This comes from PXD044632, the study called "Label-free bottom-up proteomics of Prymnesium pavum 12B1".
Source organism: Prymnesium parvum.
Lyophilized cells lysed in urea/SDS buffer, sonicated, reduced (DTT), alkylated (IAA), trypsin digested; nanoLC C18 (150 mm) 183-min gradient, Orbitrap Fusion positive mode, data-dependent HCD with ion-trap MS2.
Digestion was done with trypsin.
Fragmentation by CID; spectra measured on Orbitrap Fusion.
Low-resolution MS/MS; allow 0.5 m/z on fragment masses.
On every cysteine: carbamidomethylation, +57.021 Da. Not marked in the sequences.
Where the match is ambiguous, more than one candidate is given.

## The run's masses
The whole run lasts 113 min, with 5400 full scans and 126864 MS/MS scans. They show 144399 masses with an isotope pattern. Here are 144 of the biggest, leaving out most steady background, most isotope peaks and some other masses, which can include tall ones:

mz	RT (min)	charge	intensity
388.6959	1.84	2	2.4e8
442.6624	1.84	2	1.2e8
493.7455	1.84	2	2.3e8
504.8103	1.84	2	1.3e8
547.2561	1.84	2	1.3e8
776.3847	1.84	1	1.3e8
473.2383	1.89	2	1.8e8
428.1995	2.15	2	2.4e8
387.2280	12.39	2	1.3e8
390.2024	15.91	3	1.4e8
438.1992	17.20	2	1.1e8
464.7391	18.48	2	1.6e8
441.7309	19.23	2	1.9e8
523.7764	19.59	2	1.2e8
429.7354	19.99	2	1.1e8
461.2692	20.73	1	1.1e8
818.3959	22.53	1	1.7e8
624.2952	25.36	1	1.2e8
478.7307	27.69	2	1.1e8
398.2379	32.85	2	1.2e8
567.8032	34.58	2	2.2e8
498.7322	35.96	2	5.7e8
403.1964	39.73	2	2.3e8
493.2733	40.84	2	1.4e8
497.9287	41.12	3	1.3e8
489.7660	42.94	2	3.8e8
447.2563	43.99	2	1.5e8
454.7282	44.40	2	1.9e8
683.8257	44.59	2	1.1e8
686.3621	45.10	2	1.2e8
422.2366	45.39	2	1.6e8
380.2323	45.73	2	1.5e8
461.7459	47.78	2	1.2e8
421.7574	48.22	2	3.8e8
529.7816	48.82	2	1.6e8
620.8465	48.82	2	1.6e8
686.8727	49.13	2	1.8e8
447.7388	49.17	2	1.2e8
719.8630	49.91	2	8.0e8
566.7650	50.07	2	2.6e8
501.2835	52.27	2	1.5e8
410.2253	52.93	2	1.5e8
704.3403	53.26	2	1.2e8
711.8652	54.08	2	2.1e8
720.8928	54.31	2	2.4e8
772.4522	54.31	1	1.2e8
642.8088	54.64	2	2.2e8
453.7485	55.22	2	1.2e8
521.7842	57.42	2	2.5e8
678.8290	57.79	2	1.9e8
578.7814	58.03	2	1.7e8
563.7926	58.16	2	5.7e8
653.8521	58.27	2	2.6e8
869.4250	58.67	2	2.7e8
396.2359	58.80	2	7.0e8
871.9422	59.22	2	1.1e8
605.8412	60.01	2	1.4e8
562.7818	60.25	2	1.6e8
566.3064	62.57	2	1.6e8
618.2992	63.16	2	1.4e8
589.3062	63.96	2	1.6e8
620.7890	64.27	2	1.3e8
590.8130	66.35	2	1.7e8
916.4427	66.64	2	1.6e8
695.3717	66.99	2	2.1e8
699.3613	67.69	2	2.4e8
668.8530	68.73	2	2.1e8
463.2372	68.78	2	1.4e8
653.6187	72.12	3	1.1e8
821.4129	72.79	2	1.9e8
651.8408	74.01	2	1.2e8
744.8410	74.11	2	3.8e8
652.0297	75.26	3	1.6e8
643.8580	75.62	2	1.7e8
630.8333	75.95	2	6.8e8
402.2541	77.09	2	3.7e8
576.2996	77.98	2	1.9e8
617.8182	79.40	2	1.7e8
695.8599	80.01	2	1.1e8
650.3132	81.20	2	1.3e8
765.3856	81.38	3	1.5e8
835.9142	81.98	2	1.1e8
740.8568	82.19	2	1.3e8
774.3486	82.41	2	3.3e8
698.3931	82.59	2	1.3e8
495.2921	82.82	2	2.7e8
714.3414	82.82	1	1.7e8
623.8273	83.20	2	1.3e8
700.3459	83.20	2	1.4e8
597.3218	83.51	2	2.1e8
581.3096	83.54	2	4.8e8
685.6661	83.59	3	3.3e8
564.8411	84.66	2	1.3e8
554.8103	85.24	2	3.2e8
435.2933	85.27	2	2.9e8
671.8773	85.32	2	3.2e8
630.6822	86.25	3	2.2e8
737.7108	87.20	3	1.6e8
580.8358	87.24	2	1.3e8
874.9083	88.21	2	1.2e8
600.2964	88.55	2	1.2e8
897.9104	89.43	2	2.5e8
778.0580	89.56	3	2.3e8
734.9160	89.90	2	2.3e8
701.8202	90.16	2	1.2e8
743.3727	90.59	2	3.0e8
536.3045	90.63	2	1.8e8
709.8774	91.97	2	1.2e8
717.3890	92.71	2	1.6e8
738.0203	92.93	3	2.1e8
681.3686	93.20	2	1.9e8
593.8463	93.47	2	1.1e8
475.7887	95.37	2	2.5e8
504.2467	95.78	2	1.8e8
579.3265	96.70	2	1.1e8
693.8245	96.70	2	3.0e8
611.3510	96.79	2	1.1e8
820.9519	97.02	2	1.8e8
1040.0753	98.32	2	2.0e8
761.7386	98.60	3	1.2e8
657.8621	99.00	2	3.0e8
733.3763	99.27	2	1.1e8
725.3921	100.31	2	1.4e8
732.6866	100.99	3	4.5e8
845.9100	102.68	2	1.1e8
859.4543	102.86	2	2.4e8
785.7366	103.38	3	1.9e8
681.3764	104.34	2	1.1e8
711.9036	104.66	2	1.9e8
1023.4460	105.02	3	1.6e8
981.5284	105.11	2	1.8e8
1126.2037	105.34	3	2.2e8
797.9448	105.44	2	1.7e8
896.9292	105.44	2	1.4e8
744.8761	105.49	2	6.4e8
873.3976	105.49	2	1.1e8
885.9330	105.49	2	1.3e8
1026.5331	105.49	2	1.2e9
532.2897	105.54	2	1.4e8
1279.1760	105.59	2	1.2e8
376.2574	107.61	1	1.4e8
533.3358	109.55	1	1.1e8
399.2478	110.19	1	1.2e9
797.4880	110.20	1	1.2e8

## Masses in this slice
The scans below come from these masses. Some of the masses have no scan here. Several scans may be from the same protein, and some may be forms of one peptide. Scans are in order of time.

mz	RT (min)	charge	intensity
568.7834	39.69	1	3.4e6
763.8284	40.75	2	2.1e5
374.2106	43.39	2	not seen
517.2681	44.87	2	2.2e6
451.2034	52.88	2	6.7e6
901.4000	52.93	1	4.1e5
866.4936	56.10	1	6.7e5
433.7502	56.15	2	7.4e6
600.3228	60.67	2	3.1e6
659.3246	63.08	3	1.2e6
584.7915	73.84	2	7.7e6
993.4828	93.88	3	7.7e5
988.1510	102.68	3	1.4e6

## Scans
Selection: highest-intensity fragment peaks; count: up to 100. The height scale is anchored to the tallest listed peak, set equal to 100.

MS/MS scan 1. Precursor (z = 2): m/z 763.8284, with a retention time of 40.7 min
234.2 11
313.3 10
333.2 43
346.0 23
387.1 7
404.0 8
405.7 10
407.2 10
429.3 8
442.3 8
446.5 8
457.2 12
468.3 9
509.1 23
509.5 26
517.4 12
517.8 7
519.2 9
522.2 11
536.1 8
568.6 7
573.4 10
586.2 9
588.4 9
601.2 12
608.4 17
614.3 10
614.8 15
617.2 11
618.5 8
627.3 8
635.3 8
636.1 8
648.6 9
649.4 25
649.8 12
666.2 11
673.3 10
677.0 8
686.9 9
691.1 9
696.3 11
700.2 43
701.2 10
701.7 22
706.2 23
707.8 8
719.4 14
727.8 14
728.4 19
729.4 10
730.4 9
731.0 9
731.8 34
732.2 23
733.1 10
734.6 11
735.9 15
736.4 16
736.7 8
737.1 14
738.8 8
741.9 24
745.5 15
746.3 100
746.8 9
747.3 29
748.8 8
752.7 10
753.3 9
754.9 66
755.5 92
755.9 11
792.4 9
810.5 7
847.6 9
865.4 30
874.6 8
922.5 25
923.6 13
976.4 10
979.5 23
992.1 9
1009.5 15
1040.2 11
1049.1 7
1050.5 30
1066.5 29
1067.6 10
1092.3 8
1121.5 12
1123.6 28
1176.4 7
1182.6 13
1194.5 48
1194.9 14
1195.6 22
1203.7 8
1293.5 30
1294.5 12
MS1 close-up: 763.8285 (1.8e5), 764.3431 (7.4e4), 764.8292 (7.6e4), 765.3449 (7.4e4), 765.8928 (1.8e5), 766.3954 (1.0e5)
Best hit: CGDAGGSGNSM(ox)AIVSK [high, 99%]
Protein: Gfo/Idh/MocA-like oxidoreductase N-terminal domain-containing protein (AB1Y20_000186, A0AB34K8N8)
Peak identities: 234.2 is y2; 446.5 is y4; 517.4 is y5; 865.4 is y8; 922.5 is y9; 1009.5 is y10; 1066.5 is y11; 1123.6 is y12; 404.0 is b4; 1293.5 is b14; 429.3 is y4-NH3; 387.1 is b4-NH3; 1176.4 is b13-H2O; 333.2 is y3 or b3; 1194.5 is b13 or y13; 754.9 is prec-H2O++; 923.6 is y9 M+1; 1067.6 is y11 M+1; 1294.5 is b14 M+1

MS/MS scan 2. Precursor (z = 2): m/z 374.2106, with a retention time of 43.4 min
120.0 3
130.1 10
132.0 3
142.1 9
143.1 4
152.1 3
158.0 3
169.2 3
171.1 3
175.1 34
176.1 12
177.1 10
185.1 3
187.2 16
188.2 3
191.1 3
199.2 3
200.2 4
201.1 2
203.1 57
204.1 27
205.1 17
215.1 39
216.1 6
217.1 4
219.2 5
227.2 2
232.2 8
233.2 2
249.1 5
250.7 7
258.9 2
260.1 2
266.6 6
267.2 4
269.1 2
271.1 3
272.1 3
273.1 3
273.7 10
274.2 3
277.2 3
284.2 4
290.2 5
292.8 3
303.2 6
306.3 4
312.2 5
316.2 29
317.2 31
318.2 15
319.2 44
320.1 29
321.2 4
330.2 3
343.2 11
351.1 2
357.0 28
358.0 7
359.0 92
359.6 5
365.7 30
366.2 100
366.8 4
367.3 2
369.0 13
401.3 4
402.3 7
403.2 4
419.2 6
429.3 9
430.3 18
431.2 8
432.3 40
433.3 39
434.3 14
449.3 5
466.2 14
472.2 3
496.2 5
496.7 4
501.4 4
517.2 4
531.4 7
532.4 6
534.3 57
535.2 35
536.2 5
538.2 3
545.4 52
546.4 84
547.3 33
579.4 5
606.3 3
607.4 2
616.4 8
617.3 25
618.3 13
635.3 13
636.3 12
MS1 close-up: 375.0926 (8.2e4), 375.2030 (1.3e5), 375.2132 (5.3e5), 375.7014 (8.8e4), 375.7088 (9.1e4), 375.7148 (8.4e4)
Best hit: MALISGR [high, 99%]
Protein: Gfo/Idh/MocA-like oxidoreductase N-terminal domain-containing protein (AB1Y20_000186, A0AB34K8N8)
Peak identities: 232.2 is y2; 319.2 is y3; 432.3 is y4; 545.4 is y5; 616.4 is y6; 203.1 is b2; 316.2 is b3; 429.3 is b4; 185.1 is b2-H2O; 175.1 is y1 or a2; 366.2 is prec-NH3++

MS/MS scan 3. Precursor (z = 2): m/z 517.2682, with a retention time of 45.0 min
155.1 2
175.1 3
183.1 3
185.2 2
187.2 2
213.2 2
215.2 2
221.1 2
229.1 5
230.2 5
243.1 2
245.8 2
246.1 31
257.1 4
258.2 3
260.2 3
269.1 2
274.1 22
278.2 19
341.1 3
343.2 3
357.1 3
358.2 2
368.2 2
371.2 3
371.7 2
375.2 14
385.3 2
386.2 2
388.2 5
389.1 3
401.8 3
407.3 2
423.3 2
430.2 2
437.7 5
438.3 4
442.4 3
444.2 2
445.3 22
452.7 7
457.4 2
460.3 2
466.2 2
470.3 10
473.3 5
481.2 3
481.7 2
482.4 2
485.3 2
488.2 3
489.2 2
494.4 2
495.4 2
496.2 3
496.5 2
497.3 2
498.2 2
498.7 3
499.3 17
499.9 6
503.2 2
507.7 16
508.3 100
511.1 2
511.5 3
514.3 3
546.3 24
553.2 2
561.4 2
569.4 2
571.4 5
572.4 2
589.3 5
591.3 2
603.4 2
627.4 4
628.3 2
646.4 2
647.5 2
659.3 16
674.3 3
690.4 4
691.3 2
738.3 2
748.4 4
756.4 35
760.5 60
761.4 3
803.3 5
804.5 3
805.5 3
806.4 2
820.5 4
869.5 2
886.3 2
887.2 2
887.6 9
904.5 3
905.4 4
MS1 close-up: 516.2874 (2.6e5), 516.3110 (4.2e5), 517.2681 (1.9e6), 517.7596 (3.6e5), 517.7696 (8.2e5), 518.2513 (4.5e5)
Best hit: CLTLTGPSGK [high, 99%]
Protein: Gfo/Idh/MocA-like oxidoreductase N-terminal domain-containing protein (AB1Y20_000186, A0AB34K8N8)
Peak identities: 388.2 is y4; 445.3 is y5; 546.3 is y6; 659.3 is y7; 760.5 is y8; 274.1 is b2; 375.2 is b3; 488.2 is b4; 589.3 is b5; 646.4 is b6; 887.6 is b9; 371.2 is y4-NH3; 357.1 is b3-H2O; 470.3 is b4-H2O; 571.4 is b5-H2O; 246.1 is a2; 508.3 is prec-H2O++; 572.4 is b5-H2O M+1; 761.4 is y8 M+1

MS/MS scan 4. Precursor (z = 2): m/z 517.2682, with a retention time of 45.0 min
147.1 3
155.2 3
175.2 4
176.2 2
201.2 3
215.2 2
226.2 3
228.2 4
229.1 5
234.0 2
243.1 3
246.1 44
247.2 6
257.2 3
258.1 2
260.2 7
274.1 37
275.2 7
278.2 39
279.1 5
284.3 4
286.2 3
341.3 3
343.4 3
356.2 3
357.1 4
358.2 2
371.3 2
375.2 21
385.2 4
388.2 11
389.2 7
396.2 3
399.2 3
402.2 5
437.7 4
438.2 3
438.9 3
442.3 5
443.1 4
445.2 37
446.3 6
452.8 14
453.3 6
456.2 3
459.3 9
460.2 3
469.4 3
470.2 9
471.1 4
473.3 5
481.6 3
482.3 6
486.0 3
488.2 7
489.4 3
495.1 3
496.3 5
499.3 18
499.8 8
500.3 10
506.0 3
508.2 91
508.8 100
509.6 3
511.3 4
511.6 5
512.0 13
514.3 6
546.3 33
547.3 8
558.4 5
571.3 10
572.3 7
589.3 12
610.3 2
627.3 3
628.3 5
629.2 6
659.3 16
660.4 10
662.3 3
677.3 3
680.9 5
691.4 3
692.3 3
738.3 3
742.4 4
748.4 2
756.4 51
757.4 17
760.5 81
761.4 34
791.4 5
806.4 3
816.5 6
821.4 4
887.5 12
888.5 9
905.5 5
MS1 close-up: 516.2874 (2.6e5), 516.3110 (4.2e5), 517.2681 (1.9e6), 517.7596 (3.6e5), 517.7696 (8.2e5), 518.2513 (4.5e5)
The same precursor as scan 3 and at about the same time. Shared peaks include scan 3's b4, b5, b9, y4, y5, y6, y7 and y8.
Best hit: CLTLTGPSGK [high, 99%]
Protein: Gfo/Idh/MocA-like oxidoreductase N-terminal domain-containing protein (AB1Y20_000186, A0AB34K8N8)
Peak identities: 147.1 is y1; 388.2 is y4; 445.2 is y5; 546.3 is y6; 659.3 is y7; 760.5 is y8; 274.1 is b2; 375.2 is b3; 488.2 is b4; 589.3 is b5; 887.5 is b9; 742.4 is y8-H2O; 357.1 is b3-H2O; 470.2 is b4-H2O; 571.3 is b5-H2O; 628.3 is b6-H2O; 246.1 is a2; 508.2 is prec-H2O++; 446.3 is y5 M+1; 489.4 is b4 M+1; 547.3 is y6 M+1; 761.4 is y8 M+1

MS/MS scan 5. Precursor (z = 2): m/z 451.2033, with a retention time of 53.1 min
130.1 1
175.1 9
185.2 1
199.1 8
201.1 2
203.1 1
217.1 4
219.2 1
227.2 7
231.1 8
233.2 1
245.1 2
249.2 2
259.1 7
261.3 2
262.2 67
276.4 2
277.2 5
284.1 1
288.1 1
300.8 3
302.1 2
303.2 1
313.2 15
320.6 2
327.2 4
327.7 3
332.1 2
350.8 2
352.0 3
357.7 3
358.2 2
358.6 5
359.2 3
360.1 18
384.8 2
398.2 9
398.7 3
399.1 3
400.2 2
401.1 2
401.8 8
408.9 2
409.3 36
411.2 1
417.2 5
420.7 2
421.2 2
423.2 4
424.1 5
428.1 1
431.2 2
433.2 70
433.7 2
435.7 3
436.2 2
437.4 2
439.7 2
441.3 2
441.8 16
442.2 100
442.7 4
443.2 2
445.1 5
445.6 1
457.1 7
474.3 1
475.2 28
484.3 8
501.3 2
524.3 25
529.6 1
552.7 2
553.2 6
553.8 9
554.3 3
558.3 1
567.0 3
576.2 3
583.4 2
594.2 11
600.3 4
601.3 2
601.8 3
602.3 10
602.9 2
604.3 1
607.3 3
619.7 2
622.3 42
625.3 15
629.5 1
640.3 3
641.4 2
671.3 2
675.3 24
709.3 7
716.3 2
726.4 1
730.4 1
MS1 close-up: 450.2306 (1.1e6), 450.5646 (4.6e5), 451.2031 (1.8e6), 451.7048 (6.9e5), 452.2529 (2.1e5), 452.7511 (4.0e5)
Best hit: EFTDFSR [high, 99%]
Protein: Gfo/Idh/MocA-like oxidoreductase N-terminal domain-containing protein (AB1Y20_000186, A0AB34K8N8)
Peak identities: 175.1 is y1; 262.2 is y2; 409.3 is y3; 524.3 is y4; 625.3 is y5; 313.2 is y5++; 277.2 is b2; 640.3 is b5; 607.3 is y5-H2O; 259.1 is b2-H2O; 360.1 is b3-H2O; 475.2 is b4-H2O; 622.3 is b5-H2O; 709.3 is b6-H2O; 442.2 is prec-H2O++

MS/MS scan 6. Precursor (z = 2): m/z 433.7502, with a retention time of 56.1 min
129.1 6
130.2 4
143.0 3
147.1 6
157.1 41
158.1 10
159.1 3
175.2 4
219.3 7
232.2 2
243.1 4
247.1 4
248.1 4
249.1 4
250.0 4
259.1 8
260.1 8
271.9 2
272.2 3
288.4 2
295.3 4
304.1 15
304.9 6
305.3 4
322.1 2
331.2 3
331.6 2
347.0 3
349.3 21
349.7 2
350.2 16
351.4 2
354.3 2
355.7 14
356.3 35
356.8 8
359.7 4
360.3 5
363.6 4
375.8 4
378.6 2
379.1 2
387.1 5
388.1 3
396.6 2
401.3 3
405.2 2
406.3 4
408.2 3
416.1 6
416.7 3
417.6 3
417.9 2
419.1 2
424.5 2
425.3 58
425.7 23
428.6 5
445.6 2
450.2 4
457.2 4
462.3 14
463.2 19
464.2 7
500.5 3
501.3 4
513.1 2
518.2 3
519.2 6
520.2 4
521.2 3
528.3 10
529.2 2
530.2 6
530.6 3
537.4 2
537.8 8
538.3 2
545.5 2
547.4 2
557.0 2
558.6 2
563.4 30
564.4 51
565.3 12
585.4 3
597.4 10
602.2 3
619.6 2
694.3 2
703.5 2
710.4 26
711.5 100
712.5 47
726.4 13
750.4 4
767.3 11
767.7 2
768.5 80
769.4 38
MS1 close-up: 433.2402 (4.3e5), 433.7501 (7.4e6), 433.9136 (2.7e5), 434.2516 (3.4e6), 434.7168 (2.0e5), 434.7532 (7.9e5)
Best hit: VGFTITTK [high, 99%]
Protein: Gfo/Idh/MocA-like oxidoreductase N-terminal domain-containing protein (AB1Y20_000186, A0AB34K8N8)
Peak identities: 147.1 is y1; 349.3 is y3; 462.3 is y4; 563.4 is y5; 710.4 is y6; 355.7 is y6++; 767.3 is y7; 157.1 is b2; 304.1 is b3; 405.2 is b4; 518.2 is b5; 331.2 is y3-H2O; 750.4 is y7-NH3

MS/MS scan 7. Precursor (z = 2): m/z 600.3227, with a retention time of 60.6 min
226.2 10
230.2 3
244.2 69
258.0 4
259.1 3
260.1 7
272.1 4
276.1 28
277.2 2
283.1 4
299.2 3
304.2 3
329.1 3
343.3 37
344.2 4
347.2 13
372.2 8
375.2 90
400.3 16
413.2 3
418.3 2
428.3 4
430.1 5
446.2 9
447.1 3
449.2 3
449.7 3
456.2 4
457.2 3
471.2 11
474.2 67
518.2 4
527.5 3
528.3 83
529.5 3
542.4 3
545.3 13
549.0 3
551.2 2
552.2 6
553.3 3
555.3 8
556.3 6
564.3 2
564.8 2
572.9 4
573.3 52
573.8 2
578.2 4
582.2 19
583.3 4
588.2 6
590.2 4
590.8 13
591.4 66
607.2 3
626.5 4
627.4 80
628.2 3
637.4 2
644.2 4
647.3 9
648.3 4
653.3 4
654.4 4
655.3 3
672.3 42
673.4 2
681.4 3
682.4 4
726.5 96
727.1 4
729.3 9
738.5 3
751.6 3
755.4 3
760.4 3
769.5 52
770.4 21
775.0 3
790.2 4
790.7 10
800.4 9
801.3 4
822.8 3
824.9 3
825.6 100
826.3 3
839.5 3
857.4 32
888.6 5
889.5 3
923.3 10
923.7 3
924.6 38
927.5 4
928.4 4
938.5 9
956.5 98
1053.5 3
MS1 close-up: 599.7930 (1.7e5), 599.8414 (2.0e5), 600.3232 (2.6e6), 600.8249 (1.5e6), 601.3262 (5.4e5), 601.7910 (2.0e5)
Best hit: CDVVVVGAGVPK [high, 99%]
Protein: Gfo/Idh/MocA-like oxidoreductase N-terminal domain-containing protein (AB1Y20_000186, A0AB34K8N8)
Peak identities: 244.2 is y2; 343.3 is y3; 400.3 is y4; 471.2 is y5; 528.3 is y6; 627.4 is y7; 726.5 is y8; 825.6 is y9; 924.6 is y10; 276.1 is b2; 375.2 is b3; 474.2 is b4; 573.3 is b5; 672.3 is b6; 729.3 is b7; 800.4 is b8; 857.4 is b9; 956.5 is b10; 1053.5 is b11; 226.2 is y2-H2O; 258.0 is b2-H2O; 456.2 is b4-H2O; 555.3 is b5-H2O; 654.4 is b6-H2O; 839.5 is b9-H2O; 938.5 is b10-H2O; 347.2 is a3; 446.2 is a4; 545.3 is a5; 591.4 is prec-H2O++; 529.5 is y6 M+1; 673.4 is b6 M+1; 801.3 is b8 M+1

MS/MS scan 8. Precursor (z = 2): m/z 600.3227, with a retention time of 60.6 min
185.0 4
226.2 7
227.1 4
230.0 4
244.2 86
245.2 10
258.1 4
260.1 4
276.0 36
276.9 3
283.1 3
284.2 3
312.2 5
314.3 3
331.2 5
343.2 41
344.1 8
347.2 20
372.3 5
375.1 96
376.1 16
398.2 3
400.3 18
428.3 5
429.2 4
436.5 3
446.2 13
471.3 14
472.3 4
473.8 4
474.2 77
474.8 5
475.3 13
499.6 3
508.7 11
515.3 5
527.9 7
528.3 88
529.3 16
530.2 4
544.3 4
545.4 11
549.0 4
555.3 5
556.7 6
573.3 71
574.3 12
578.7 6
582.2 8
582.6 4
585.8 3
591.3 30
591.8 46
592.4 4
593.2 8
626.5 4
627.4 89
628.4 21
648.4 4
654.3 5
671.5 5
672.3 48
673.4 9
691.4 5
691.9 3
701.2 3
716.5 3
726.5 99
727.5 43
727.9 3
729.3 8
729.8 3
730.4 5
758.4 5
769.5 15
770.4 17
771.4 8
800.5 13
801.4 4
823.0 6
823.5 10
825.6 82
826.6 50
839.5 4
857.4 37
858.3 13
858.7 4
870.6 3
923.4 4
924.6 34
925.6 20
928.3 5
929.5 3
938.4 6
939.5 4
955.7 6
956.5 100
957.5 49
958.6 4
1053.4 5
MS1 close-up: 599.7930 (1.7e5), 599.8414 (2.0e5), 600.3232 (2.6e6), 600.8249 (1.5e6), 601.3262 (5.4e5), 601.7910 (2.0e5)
The same precursor as scan 7 and at about the same time. Recurring here: that scan's y3, y4, y5, y6, y7, y8, y9 and y10.
Best hit: CDVVVVGAGVPK [high, 99%]
Protein: Gfo/Idh/MocA-like oxidoreductase N-terminal domain-containing protein (AB1Y20_000186, A0AB34K8N8)
Peak identities: 244.2 is y2; 343.2 is y3; 400.3 is y4; 471.3 is y5; 528.3 is y6; 627.4 is y7; 726.5 is y8; 825.6 is y9; 924.6 is y10; 276.0 is b2; 375.1 is b3; 474.2 is b4; 573.3 is b5; 672.3 is b6; 729.3 is b7; 800.5 is b8; 857.4 is b9; 956.5 is b10; 226.2 is y2-H2O; 258.1 is b2-H2O; 555.3 is b5-H2O; 654.3 is b6-H2O; 938.4 is b10-H2O; 347.2 is a3; 446.2 is a4; 545.4 is a5; 591.8 is prec-H2O++; 376.1 is b3 M+1; 472.3 is y5 M+1; 529.3 is y6 M+1; 574.3 is b5 M+1; 628.4 is y7 M+1; 673.4 is b6 M+1; 727.5 is y8 M+1; 801.4 is b8 M+1; 826.6 is y9 M+1; 858.3 is b9 M+1; 925.6 is y10 M+1; 939.5 is b10-H2O M+1; 957.5 is b10 M+1

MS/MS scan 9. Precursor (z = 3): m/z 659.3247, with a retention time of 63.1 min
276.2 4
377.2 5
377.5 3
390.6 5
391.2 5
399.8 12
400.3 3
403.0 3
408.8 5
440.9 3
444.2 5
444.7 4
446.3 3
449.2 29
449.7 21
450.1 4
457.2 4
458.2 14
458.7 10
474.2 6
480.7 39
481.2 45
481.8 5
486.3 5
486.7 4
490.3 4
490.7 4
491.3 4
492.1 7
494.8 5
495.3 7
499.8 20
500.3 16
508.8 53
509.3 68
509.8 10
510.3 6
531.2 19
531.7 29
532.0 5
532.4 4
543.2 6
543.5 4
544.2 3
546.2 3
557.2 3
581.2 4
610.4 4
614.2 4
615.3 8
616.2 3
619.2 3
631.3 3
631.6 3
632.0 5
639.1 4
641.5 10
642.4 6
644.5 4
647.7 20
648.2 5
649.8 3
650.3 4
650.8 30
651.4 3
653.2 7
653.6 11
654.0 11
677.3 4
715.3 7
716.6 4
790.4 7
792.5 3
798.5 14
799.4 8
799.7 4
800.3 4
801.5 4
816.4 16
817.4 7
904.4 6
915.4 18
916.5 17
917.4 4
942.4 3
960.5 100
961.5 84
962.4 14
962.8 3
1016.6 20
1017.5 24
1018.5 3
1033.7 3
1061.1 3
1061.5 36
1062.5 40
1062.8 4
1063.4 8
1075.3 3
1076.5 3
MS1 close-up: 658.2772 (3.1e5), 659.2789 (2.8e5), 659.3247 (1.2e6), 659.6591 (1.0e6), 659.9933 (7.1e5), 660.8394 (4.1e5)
Best hit: DGKEIATTVTPDEELTEK [high, 99%]
Protein: Gfo/Idh/MocA-like oxidoreductase N-terminal domain-containing protein (AB1Y20_000186, A0AB34K8N8)
Peak identities: 276.2 is y2; 377.2 is y3; 490.3 is y4; 960.5 is y8; 481.2 is y8++; 1061.5 is y9; 531.7 is y9++; 631.3 is y11++; 715.3 is b7; 816.4 is b8; 458.2 is b9++; 1016.6 is b10; 508.8 is b10++; 942.4 is y8-H2O; 798.5 is b8-H2O; 449.2 is b9-H2O++; 499.8 is b10-H2O++; 915.4 is b9 or b17++; 653.6 is prec-H2O+++; 817.4 is b8 M+1

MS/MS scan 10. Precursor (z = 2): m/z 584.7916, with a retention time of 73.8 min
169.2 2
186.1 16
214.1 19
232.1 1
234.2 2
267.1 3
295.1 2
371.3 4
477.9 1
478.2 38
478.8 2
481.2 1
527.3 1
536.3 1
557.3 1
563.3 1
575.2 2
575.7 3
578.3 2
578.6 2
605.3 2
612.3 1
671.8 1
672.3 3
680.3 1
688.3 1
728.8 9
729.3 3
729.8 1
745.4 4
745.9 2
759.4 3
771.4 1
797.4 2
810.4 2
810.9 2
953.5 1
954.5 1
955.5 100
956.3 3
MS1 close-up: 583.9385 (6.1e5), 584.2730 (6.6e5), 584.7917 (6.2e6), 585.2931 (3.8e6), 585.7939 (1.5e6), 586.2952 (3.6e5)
Best hit: NVPVFMGYNK [high, 99%]
Protein: Gfo/Idh/MocA-like oxidoreductase N-terminal domain-containing protein (AB1Y20_000186, A0AB34K8N8)
Peak identities: 759.4 is y6; 955.5 is y8; 478.2 is y8++; 214.1 is b2; 745.4 is b7; 186.1 is a2; 575.7 is prec-H2O++; 956.3 is y8 M+1

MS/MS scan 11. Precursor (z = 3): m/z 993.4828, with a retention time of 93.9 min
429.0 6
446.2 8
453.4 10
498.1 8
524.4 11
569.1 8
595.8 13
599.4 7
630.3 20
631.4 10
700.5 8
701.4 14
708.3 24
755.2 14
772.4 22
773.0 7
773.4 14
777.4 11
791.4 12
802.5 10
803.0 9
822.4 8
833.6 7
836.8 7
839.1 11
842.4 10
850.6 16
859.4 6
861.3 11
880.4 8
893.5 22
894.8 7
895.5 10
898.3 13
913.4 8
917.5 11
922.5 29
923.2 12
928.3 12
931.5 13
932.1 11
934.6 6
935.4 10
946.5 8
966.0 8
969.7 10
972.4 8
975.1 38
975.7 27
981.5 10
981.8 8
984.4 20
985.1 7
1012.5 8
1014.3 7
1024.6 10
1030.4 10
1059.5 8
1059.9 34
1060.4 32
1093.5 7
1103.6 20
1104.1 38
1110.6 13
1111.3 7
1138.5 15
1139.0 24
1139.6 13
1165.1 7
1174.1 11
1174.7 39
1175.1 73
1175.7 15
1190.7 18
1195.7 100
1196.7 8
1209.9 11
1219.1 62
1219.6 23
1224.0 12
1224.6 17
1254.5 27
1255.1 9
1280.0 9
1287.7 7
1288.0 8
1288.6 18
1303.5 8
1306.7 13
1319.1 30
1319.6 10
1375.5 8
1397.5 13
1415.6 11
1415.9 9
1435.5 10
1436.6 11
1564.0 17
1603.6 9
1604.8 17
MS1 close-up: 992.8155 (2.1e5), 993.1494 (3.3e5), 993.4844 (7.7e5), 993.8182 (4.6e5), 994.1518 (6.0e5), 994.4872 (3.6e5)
Best hit: EVIEAGCTAVYLEKPGAPTVAELEEM(ox)R [high, 99%]
Protein: Gfo/Idh/MocA-like oxidoreductase N-terminal domain-containing protein (AB1Y20_000186, A0AB34K8N8)
Peak identities: 822.4 is y6; 893.5 is y7; 1093.5 is y9; 1415.9 is y13; 708.3 is y13++; 772.4 is y14++; 975.1 is y17++; 1024.6 is y18++; 1059.9 is y19++; 1110.6 is y20++; 1219.1 is y22++; 1319.6 is y24++; 599.4 is b6; 931.5 is b9; 1030.4 is b10; 1306.7 is b12; 1564.0 is b14; 859.4 is b16++; 453.4 is b4-H2O; 524.4 is b5-H2O; 913.4 is b9-H2O; 1012.5 is b10-H2O; 934.6 is b18-H2O++; 985.1 is b19-H2O++; 1190.7 is y10 or y21++

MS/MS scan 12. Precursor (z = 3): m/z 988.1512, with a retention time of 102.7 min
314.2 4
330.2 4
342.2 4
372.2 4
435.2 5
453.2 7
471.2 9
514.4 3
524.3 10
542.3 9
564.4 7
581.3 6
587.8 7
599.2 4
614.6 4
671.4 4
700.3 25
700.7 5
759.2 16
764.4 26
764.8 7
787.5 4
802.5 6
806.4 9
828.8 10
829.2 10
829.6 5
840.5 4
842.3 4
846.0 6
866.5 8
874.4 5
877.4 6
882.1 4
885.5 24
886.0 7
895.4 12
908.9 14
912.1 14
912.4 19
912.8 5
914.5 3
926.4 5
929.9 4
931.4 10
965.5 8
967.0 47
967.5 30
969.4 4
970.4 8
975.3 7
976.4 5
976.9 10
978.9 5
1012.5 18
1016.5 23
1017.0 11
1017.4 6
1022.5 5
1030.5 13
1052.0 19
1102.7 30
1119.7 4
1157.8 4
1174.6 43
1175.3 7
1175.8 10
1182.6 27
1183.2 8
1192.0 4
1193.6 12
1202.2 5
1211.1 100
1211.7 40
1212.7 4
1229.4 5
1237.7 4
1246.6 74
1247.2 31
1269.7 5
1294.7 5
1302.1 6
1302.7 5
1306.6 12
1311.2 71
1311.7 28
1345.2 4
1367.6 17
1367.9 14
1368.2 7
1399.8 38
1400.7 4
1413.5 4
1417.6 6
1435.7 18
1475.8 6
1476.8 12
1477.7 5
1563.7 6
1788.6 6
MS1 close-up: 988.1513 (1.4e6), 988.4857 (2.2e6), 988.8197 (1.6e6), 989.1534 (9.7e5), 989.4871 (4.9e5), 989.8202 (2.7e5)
Compared with scan 11, this peptide measures about 15.99 Da lighter. The peaks in common include that scan's b6, b9, b10, b12 and b14. Shifted by that mass, divided by the ion's charge: scan 11's y6 to 806.4, y7 to 877.4, y13 to 1399.8, y13++ to 700.3, y14++ to 764.4.
Best hit: EVIEAGCTAVYLEKPGAPTVAELEEMR [high, 99%]
Protein: Gfo/Idh/MocA-like oxidoreductase N-terminal domain-containing protein (AB1Y20_000186, A0AB34K8N8)
Peak identities: 435.2 is y3; 564.4 is y4; 806.4 is y6; 877.4 is y7; 1174.6 is y10; 587.8 is y10++; 1302.7 is y12; 1399.8 is y13; 700.3 is y13++; 764.4 is y14++; 829.2 is y15++; 885.5 is y16++; 967.0 is y17++; 1016.5 is y18++; 1052.0 is y19++; 1102.7 is y20++; 1182.6 is y21++; 1211.1 is y22++; 1246.6 is y23++; 1311.2 is y24++; 1367.6 is y25++; 912.4 is y25+++; 342.2 is b3; 471.2 is b4; 542.3 is b5; 599.2 is b6; 759.2 is b7; 931.4 is b9; 1030.5 is b10; 1193.6 is b11; 1306.6 is b12; 1435.7 is b13; 1563.7 is b14; 895.4 is b17++; 453.2 is b4-H2O; 524.3 is b5-H2O; 581.3 is b6-H2O; 842.3 is b8-H2O; 1012.5 is b10-H2O; 314.2 is a3; 1400.7 is y13 M+1

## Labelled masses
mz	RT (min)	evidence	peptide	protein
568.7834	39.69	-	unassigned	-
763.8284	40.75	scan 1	CGDAGGSGNSM(ox)AIVSK	Gfo/Idh/MocA-like oxidoreductase N-terminal domain-containing protein (A0AB34K8N8)
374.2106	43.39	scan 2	MALISGR	Gfo/Idh/MocA-like oxidoreductase N-terminal domain-containing protein (A0AB34K8N8)
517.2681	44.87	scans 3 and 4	CLTLTGPSGK	Gfo/Idh/MocA-like oxidoreductase N-terminal domain-containing protein (A0AB34K8N8)
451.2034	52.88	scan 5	EFTDFSR	Gfo/Idh/MocA-like oxidoreductase N-terminal domain-containing protein (A0AB34K8N8)
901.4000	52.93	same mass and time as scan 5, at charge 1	EFTDFSR	Gfo/Idh/MocA-like oxidoreductase N-terminal domain-containing protein (A0AB34K8N8)
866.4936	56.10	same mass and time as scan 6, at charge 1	VGFTITTK	Gfo/Idh/MocA-like oxidoreductase N-terminal domain-containing protein (A0AB34K8N8)
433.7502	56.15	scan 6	VGFTITTK	Gfo/Idh/MocA-like oxidoreductase N-terminal domain-containing protein (A0AB34K8N8)
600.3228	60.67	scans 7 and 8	CDVVVVGAGVPK	Gfo/Idh/MocA-like oxidoreductase N-terminal domain-containing protein (A0AB34K8N8)
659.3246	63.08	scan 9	DGKEIATTVTPDEELTEK	Gfo/Idh/MocA-like oxidoreductase N-terminal domain-containing protein (A0AB34K8N8)
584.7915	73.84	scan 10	NVPVFMGYNK	Gfo/Idh/MocA-like oxidoreductase N-terminal domain-containing protein (A0AB34K8N8)
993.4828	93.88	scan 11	EVIEAGCTAVYLEKPGAPTVAELEEM(ox)R	Gfo/Idh/MocA-like oxidoreductase N-terminal domain-containing protein (A0AB34K8N8)
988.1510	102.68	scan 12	EVIEAGCTAVYLEKPGAPTVAELEEMR	Gfo/Idh/MocA-like oxidoreductase N-terminal domain-containing protein (A0AB34K8N8)

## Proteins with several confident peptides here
- Scans 1, 2, 3, 4, 5, 6, 7, 8, 9, 10, 11 and 12: 9 peptides of Gfo/Idh/MocA-like oxidoreductase N-terminal domain-containing protein (AB1Y20_000186, A0AB34K8N8). These scans cover residues 41-52, 123-129, 139-165, 172-181, 261-285 and 297-330 of its 399 residues.